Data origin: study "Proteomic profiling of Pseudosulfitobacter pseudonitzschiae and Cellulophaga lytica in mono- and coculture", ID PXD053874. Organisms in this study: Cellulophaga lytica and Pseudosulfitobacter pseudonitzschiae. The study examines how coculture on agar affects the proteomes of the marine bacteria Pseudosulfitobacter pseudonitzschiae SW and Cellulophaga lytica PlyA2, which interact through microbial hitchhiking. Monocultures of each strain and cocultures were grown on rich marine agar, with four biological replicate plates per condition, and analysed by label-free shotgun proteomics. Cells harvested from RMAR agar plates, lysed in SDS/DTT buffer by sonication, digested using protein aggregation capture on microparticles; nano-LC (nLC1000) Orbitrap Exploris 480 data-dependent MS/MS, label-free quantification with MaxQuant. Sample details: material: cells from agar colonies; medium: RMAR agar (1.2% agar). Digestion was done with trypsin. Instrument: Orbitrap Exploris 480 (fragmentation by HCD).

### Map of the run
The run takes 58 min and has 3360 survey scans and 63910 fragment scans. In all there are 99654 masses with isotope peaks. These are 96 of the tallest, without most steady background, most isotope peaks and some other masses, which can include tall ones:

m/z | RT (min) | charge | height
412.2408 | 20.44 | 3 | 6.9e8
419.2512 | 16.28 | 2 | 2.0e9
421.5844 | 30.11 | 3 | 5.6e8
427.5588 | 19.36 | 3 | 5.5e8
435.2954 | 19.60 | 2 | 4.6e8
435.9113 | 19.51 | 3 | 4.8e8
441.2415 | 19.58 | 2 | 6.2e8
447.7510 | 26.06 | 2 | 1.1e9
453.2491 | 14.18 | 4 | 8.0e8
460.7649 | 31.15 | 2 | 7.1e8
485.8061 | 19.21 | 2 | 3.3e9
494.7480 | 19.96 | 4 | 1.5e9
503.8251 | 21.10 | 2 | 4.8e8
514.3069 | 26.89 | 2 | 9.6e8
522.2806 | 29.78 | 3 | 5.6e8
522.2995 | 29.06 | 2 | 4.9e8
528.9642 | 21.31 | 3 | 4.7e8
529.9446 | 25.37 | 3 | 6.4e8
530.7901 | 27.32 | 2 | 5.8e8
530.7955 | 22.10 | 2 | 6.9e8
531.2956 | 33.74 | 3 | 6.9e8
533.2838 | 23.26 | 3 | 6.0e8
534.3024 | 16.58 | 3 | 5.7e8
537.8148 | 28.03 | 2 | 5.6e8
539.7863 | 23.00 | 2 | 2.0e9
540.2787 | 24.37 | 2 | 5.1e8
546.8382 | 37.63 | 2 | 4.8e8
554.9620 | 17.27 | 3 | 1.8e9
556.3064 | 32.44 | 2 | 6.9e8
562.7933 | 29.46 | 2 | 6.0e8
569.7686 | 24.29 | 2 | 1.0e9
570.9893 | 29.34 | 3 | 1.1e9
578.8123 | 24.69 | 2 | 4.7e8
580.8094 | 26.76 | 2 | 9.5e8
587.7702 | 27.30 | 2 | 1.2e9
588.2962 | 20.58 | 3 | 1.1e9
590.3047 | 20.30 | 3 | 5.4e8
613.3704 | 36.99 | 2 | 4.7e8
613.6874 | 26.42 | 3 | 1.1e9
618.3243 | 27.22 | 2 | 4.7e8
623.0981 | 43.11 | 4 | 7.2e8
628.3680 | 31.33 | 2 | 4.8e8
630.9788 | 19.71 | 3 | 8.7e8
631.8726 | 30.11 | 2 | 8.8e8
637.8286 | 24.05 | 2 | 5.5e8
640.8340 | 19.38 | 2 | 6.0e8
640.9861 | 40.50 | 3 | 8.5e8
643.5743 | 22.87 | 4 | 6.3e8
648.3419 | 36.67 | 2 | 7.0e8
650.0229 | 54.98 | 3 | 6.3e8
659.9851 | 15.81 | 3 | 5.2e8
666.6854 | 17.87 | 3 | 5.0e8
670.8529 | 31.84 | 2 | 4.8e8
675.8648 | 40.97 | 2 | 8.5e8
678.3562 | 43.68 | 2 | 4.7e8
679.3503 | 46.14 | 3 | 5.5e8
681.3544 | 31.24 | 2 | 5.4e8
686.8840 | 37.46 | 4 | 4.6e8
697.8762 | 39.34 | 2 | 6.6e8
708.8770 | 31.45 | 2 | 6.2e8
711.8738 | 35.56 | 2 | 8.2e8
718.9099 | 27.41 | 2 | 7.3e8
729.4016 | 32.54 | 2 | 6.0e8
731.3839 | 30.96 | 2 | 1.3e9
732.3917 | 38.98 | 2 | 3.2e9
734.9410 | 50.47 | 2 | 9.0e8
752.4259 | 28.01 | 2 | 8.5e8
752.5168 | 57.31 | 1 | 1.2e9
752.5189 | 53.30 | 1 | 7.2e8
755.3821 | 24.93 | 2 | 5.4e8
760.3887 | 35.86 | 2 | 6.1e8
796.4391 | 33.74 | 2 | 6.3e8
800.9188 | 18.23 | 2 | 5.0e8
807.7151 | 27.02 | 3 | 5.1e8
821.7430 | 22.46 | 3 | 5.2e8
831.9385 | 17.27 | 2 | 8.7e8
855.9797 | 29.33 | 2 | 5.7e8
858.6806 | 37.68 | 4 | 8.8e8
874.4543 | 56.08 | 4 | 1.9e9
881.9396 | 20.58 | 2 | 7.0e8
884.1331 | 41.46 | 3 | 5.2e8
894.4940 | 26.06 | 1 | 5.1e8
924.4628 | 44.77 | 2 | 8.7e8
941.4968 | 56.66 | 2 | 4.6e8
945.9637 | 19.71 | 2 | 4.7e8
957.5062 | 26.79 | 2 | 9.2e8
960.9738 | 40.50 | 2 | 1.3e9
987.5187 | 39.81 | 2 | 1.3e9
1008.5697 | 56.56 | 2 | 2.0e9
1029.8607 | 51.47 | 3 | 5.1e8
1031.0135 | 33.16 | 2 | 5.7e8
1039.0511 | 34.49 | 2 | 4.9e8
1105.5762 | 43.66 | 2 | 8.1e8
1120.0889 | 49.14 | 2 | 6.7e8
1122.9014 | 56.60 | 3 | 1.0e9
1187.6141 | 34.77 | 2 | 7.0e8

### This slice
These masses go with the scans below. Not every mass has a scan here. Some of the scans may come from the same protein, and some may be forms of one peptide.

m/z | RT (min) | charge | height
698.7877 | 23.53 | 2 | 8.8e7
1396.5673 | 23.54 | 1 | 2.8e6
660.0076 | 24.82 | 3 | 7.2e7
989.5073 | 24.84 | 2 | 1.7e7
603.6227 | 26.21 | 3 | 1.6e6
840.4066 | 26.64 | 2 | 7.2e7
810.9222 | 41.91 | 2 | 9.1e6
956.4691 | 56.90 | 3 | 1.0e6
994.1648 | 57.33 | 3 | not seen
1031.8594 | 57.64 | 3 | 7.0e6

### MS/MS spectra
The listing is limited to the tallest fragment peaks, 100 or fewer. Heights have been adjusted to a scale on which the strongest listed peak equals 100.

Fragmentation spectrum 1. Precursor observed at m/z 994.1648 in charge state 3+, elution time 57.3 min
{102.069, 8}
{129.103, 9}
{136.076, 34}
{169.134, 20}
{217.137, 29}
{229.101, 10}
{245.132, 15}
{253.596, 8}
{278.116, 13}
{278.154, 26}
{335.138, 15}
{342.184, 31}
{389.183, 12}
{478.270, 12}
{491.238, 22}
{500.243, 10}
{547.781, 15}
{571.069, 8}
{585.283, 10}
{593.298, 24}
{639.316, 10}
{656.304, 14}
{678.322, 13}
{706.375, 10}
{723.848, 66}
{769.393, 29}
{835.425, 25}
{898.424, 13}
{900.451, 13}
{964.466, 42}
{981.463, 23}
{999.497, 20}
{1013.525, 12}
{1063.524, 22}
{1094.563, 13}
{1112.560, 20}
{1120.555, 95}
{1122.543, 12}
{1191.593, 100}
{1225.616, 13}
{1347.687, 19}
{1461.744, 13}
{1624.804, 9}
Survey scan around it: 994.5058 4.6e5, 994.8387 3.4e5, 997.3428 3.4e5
Fragment ions: y1-H2O (129.103); Y immonium (136.076); a2 (217.137); internal MP (229.101); b2 (245.132); internal YN (278.116); y2 (278.154); internal YNG (335.138); b3 (342.184); y4 (478.270); y5 (593.298); internal PMINEA (656.304); y6 (706.375); y7 (835.425); y8 (964.466); b9 (1013.525); y9 (1063.524); y10 (1120.555); y11 (1191.593); y13 (1347.687); y14 (1461.744); y15 (1624.804)
Match: LMPMINEAIETLYNGVAGVEEIDTVMK
Assignment confidence: firm

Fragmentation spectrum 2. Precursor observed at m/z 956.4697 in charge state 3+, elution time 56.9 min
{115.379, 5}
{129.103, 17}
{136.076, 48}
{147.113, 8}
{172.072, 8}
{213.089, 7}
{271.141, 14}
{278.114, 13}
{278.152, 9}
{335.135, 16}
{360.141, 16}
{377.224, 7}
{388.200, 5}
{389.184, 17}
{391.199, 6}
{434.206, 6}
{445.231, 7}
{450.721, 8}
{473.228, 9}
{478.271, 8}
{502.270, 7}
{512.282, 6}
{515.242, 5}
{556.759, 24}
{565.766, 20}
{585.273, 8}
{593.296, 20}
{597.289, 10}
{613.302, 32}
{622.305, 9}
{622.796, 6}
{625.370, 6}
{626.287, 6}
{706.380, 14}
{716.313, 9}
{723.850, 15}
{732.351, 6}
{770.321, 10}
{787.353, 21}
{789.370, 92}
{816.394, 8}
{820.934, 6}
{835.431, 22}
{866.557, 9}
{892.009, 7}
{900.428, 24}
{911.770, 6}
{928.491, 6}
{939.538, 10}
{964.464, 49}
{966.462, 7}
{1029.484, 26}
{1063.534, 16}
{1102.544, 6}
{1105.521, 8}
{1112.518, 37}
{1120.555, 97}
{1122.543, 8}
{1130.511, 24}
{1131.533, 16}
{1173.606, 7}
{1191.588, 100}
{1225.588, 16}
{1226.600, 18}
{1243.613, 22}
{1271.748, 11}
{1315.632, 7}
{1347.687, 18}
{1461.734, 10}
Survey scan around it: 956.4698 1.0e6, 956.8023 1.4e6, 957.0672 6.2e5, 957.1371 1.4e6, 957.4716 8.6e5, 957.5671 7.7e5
Relative to scan 1, the neutral mass is about 113.09 Da lighter. The peaks in common include that scan's y6, y7, y8, y9, y10, y11, y13 and y14. Moved by the same mass: that scan's b9 to 900.428 (b8 here).
Fragment ions: y1-H2O (129.103); Y immonium (136.076); y1 (147.113); internal NG (172.072); internal NGV (271.141); internal YN (278.114); y2 (278.152); internal YNG (335.135); b3 (360.141); y3 (377.224); internal LYN (391.199); internal YNGV (434.206); a4 (445.231); b4 (473.228); y4 (478.271); internal PMINE (585.273); y5 (593.296); y6 (706.380); b6 (716.313); b7-NH3 (770.321); b7 (787.353); y7 (835.431); b8 (900.428); y8 (964.464); b9 (1029.484); y9 (1063.534); y10-H2O (1102.544); b10-H2O (1112.518); y10 (1120.555); b10 (1130.511); y11 (1191.588); b11-H2O (1225.588); b11-NH3 (1226.600); b11 (1243.613); y13 (1347.687); y14 (1461.734)
Match: MPMINEAIETLYNGVAGVEEIDTVMK
Assignment confidence: good

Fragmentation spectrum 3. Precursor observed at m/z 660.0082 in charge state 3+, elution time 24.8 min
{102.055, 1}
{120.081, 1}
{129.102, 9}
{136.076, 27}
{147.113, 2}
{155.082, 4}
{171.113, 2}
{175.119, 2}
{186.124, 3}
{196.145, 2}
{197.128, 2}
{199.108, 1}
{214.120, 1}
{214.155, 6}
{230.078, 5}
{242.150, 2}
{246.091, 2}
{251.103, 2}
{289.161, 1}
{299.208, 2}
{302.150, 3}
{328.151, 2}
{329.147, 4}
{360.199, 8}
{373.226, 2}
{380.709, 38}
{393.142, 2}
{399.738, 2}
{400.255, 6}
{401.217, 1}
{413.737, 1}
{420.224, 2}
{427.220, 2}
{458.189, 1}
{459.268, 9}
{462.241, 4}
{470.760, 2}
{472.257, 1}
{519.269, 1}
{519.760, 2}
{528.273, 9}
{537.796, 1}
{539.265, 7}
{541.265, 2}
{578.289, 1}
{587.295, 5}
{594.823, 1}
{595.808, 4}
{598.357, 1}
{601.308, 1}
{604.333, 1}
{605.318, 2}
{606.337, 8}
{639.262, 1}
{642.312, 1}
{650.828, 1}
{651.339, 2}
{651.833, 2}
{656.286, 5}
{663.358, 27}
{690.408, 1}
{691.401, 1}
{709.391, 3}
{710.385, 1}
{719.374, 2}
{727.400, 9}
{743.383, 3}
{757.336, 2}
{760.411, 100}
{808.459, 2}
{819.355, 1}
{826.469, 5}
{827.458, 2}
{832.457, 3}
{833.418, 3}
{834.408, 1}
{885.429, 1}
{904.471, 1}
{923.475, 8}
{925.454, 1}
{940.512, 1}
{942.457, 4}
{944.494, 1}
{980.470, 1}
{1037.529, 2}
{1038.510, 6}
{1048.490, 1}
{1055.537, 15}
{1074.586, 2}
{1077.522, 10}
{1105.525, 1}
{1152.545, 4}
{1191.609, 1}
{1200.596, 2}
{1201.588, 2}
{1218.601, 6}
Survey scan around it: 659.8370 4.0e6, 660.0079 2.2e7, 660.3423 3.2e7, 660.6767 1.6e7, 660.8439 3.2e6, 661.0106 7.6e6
Fragment ions: E immonium (102.055); F immonium (120.081); Y immonium (136.076); internal PG (155.082); b2 (171.113); y1 (175.119); internal GK (186.124); internal TP (199.108); internal VN (214.120); internal ND (230.078); y2 (289.161); b3 (299.208); internal PGF (302.150); internal PTE (328.151); internal VND (329.147); y3 (360.199); y7²⁺ (380.709); internal NDY (393.142); b4 (400.255); internal PGFV (401.217); b8²⁺ (413.737); internal PTEV (427.220); internal EVND (458.189); y4 (459.268); y8²⁺ (462.241); b9²⁺ (470.760); internal PGFVA (472.257); b10-H2O²⁺ (519.269); b10²⁺ (528.273); internal PTEVN (541.265); b6 (598.357); y5 (606.337); internal PTEVND (656.286); y6 (663.358); b7-H2O (709.391); b7 (727.400); y7-NH3 (743.383); y7 (760.411); b8-H2O (808.459); b8 (826.469); y8 (923.475); b9 (940.512); b10-H2O (1037.529); y9 (1038.510); b10 (1055.537); y10 (1152.545); b11-H2O (1200.596); b11 (1218.601)
Match: LGKTPTEVNDYPGFVANR
Assignment confidence: firm

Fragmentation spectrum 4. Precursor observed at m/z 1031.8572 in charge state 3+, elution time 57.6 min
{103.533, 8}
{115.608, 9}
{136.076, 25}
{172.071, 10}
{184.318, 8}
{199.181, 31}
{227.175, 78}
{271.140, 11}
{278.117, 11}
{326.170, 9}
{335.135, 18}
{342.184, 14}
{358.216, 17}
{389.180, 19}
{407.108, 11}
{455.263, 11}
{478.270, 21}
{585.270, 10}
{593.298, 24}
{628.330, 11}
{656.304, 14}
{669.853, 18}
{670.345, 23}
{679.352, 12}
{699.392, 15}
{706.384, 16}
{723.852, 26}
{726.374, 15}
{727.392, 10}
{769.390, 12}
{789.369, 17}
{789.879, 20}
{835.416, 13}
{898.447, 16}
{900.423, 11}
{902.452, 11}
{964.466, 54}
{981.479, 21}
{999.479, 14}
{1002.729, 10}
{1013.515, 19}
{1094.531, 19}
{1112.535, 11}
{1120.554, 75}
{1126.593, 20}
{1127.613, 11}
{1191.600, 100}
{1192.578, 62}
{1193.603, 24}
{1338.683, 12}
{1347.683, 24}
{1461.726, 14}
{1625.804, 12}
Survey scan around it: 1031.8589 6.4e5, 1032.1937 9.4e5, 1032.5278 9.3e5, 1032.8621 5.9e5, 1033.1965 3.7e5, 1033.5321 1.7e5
Against scan 1, the neutral mass is about 113.08 Da heavier. Shared peaks include scan 1's y5, y6, y7, y8, y10, y11, y13 and y14. Moved by the same mass: that scan's b2 to 358.216 (b3 here), b3 to 455.263 (b4 here), b9 to 1126.593 (b10 here).
Fragment ions: Y immonium (136.076); internal NG (172.071); a2 (199.181); b2 (227.175); internal NGV (271.140); internal YNG (335.135); internal LMP (342.184); b3 (358.216); b4 (455.263); y4 (478.270); internal PMINE (585.270); y5 (593.298); internal PMINEA (656.304); b6 (699.392); y6 (706.384); y7 (835.416); y8 (964.466); b9 (1013.515); y10 (1120.554); b10 (1126.593); y11 (1191.600); b12-H2O (1338.683); y13 (1347.683); y14 (1461.726)
Match: ILMPMINEAIETLYNGVAGVEEIDTVMK
Assignment confidence: firm

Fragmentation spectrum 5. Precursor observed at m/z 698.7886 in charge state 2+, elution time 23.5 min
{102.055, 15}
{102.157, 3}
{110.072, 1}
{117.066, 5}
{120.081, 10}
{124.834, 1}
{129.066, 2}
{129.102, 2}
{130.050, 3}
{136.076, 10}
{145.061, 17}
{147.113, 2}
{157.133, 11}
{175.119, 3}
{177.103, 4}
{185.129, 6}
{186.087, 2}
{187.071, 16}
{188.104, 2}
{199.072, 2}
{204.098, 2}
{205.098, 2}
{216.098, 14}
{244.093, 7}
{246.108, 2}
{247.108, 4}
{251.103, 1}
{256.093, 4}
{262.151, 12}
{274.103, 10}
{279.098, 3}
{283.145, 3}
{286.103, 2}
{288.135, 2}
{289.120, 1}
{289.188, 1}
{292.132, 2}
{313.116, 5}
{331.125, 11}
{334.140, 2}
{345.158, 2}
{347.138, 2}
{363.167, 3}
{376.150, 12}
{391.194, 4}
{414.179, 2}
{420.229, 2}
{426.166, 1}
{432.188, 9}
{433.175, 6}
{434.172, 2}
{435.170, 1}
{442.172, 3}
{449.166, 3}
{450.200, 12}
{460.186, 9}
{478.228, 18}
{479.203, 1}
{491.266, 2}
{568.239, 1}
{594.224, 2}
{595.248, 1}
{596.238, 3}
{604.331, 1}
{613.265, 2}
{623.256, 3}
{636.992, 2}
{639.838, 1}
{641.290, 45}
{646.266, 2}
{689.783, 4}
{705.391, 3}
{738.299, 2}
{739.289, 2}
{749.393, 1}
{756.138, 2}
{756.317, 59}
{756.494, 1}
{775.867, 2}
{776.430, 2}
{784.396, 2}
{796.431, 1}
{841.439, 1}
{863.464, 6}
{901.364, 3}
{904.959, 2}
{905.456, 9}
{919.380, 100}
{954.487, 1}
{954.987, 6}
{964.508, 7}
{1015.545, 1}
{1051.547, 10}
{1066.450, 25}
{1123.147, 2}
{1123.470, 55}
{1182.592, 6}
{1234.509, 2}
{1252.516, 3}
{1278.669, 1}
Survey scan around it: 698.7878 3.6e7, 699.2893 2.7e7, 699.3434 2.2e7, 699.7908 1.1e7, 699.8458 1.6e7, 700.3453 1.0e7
Fragment ions: E immonium (102.055); a2 (117.066); F immonium (120.081); Y immonium (136.076); b2 (145.061); y1 (175.119); internal GF-CO (177.103); internal GE (187.071); internal GF (205.098); internal GEG (244.093); a3 (246.108); internal YS (251.103); b3-H2O (256.093); y2 (262.151); b3 (274.103); internal YD (279.098); b4-H2O (313.116); b4 (331.125); internal EGF (334.140); y3 (391.194); internal FYD (426.166); y4 (478.228); y5 (641.290); y11-H2O²⁺ (646.266); precursor-H2O²⁺ (689.783); y6-H2O (738.299); y6-NH3 (739.289); y6 (756.317); y7-H2O (901.364); y7 (919.380); y8 (1066.450); y9 (1123.470); y10-H2O (1234.509); y10 (1252.516)
Match: SGEGFYDYSESR
Assignment confidence: firm

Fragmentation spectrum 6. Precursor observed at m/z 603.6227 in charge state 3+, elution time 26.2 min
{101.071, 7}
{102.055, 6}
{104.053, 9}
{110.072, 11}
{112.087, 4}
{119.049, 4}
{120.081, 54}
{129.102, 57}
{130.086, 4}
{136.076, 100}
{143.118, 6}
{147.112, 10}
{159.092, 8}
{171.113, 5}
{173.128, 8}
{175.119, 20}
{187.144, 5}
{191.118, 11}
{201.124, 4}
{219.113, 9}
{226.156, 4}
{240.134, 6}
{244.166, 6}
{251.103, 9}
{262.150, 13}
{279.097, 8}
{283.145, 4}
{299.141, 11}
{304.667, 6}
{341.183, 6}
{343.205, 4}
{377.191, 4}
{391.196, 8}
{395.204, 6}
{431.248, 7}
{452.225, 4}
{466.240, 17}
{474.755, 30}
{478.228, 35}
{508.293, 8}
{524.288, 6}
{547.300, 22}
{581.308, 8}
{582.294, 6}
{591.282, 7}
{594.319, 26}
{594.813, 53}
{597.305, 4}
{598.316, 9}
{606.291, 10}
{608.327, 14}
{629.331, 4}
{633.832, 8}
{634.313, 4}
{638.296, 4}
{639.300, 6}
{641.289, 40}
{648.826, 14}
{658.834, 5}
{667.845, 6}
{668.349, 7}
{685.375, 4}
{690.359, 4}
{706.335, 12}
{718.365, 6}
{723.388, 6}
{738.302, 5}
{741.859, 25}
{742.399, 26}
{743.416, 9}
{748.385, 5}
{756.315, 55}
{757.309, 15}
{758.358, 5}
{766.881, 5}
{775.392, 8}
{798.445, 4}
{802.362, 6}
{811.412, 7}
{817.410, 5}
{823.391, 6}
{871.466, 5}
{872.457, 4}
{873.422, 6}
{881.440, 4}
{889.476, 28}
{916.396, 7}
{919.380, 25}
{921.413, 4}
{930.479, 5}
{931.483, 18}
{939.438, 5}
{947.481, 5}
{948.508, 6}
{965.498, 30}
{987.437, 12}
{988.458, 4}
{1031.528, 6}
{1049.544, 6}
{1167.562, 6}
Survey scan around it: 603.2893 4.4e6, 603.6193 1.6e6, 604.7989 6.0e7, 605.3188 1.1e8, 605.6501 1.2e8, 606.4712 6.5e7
Fragment ions: E immonium (102.055); R-NH3 immonium (112.087); F immonium (120.081); Y immonium (136.076); a2 (143.118); b2 (171.113); y1 (175.119); y2 (262.150); y3 (391.196); y4 (478.228); y5 (641.289); y6-H2O (738.302); b8 (742.399); y6 (756.315); b9-H2O (871.466); b9-NH3 (872.457); b9 (889.476); y7 (919.380); b11 (1167.562)
Match: LGIKSGEGFYDYSESR as its M+1 isotope
Assignment confidence: firm

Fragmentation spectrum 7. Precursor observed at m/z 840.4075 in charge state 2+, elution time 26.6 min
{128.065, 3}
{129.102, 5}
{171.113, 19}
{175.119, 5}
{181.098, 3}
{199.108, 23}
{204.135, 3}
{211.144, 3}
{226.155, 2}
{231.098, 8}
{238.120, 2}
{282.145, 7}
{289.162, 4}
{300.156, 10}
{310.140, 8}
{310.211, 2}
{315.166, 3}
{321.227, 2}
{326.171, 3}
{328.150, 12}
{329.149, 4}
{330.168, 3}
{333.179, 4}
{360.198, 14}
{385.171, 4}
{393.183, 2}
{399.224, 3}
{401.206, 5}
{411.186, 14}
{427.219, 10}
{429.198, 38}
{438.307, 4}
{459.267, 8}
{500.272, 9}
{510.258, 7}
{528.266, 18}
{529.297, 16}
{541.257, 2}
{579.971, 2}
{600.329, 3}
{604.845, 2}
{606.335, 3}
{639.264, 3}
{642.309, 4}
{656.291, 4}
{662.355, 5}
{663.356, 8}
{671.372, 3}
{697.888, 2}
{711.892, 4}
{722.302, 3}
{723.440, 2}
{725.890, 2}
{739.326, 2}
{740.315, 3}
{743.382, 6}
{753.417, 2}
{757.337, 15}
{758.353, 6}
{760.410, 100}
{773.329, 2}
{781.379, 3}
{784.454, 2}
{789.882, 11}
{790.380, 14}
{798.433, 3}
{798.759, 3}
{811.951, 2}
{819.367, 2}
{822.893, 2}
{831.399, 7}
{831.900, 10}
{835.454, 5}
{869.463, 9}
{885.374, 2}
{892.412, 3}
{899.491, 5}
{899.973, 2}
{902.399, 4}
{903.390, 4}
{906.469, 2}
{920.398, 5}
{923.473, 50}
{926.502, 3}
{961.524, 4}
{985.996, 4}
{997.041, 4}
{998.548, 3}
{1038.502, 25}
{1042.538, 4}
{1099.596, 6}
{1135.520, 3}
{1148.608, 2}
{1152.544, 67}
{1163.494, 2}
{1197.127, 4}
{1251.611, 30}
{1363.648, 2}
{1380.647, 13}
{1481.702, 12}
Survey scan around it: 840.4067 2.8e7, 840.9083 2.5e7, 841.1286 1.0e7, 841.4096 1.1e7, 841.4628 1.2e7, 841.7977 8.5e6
Relative to scan 3, the neutral mass is about 298.20 Da lighter. Shared peaks include scan 3's y3, y4, y5, y6, y7, y8, y9 and y10. Moved by the same mass: that scan's b6 to 300.156 (b3 here), b7 to 429.198 (b4 here), b8 to 528.266 (b5 here), b9 to 642.309 (b6 here), b10 to 757.337 (b7 here).
Fragment ions: a2 (171.113); y1 (175.119); b2-H2O (181.098); b2 (199.108); internal TE (231.098); b3-H2O (282.145); y2 (289.162); b3 (300.156); internal PTE-H2O (310.140); internal PTE (328.150); internal TEV (330.168); y3 (360.198); a4 (401.206); b4-H2O (411.186); internal PTEV (427.219); b4 (429.198); y4 (459.267); a5 (500.272); b5-H2O (510.258); b5 (528.266); y5 (606.335); b6 (642.309); internal PTEVND (656.291); y6 (663.356); b7-H2O (739.326); b7-NH3 (740.315); y7-NH3 (743.382); b7 (757.337); y7 (760.410); y14²⁺ (789.882); y14²⁺ 13C (790.380); precursor-H2O²⁺ (831.399); precursor-H2O²⁺ 13C (831.900); b8 (920.398); y8 (923.473); y9 (1038.502); y10-NH3 (1135.520); y10 (1152.544); y11 (1251.611); y12 (1380.647); y13 (1481.702)
Match: TPTEVNDYPGFVANR
Assignment confidence: firm
Probably mixed in: KPLVIGDKGYHDVTVDIAAPVEGK, 3+, precursor 841.13. Ions: y2 (204.135); b2 (226.155); y3 (333.179); b4 (438.307); y5 (529.297); y7 (671.372); b7 (723.440); y8 (784.454); y10 (998.548); y11 (1099.596)

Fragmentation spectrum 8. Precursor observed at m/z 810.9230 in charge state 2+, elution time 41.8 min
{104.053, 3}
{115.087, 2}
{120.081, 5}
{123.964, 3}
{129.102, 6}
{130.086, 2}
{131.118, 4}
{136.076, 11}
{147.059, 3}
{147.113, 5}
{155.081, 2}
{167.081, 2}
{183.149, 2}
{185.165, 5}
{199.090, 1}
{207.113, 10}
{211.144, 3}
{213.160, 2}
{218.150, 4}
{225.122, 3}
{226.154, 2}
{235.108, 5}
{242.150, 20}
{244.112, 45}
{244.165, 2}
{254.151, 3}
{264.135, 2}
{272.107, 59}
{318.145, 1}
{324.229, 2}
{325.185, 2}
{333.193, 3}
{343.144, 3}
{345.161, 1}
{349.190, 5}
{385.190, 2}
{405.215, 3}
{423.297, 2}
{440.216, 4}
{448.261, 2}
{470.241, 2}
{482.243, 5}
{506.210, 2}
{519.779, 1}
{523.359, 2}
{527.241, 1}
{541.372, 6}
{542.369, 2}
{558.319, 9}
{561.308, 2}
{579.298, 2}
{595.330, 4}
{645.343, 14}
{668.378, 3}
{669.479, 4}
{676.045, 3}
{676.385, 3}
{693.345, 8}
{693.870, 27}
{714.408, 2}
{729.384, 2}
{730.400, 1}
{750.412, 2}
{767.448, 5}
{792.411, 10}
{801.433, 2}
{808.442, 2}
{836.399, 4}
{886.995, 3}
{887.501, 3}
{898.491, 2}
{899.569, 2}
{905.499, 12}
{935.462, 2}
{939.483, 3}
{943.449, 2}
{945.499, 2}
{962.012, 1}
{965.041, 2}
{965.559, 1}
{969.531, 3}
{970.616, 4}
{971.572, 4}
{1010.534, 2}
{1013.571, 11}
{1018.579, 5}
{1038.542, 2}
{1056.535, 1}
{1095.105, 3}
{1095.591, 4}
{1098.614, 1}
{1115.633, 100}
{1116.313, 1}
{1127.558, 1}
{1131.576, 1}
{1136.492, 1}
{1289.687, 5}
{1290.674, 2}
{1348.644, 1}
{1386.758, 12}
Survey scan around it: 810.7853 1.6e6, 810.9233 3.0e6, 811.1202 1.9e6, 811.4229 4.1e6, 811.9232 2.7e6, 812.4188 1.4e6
Fragment ions: M immonium (104.053); y1-H2O (129.102); y1-NH3 (130.086); Y immonium (136.076); y1 (147.113); internal PL-CO (183.149); internal LV-CO (185.165); a2 (207.113); internal PL (211.144); internal LV (213.160); y2 (218.150); b2 (235.108); internal PC[+71.0371]-CO (244.112); internal PC[+71.0371] (272.107); internal PLL (324.229); internal APC[+71.0371] (343.144); internal VNM (345.161); y3 (349.190); internal C[+71.0371]PL (385.190); internal PLLV (423.297); y4 (448.261); internal PC[+71.0371]PL (482.243); b4 (506.210); y10²⁺ (558.319); y5 (579.298); internal PC[+71.0371]PLL (595.330); y11²⁺ (645.343); internal PLLVNM (668.378); y6 (693.345); y12²⁺ (693.870); y13²⁺ (729.384); y7 (792.411); y8 (905.499); y9 (1018.579); y10-NH3 (1098.614); y10 (1115.633); y11 (1289.687)
Match: YAPC[+71.0371]PLLVNMVMAK
Assignment confidence: good
Probably mixed in: IQYPGVADSISTDLAMVKPIAIK, 3+, precursor 810.78. Ions: b2 (242.150); b3 (405.215); y5 (541.372); y8 (899.569); y9 (970.616); b11 (1131.576)

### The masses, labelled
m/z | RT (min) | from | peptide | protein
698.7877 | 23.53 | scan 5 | SGEGFYDYSESR | 3-hydroxybutyryl-CoA dehydrogenase (F0RF77)
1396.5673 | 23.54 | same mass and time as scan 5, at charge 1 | SGEGFYDYSESR | 3-hydroxybutyryl-CoA dehydrogenase (F0RF77)
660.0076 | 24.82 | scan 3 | LGKTPTEVNDYPGFVANR | 3-hydroxybutyryl-CoA dehydrogenase (F0RF77)
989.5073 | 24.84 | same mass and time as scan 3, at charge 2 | LGKTPTEVNDYPGFVANR | 3-hydroxybutyryl-CoA dehydrogenase (F0RF77)
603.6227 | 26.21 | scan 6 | LGIKSGEGFYDYSESR as its M+1 isotope | 3-hydroxybutyryl-CoA dehydrogenase (F0RF77)
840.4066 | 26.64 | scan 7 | TPTEVNDYPGFVANR | 3-hydroxybutyryl-CoA dehydrogenase (F0RF77)
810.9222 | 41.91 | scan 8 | YAPC[+71.0371]PLLVNMVMAK | 3-hydroxybutyryl-CoA dehydrogenase (F0RF77)
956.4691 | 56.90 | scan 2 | MPMINEAIETLYNGVAGVEEIDTVMK | 3-hydroxybutyryl-CoA dehydrogenase (F0RF77)
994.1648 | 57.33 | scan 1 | LMPMINEAIETLYNGVAGVEEIDTVMK | 3-hydroxybutyryl-CoA dehydrogenase (F0RF77)
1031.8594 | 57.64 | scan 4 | ILMPMINEAIETLYNGVAGVEEIDTVMK | 3-hydroxybutyryl-CoA dehydrogenase (F0RF77)

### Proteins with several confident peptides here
- Scans 1, 2, 3, 4, 5, 6, 7 and 8: 8 peptides of 3-hydroxybutyryl-CoA dehydrogenase (Celly_3277, F0RF77). These scans cover residues 173-218, 255-268 and 270-285 of its 296 residues.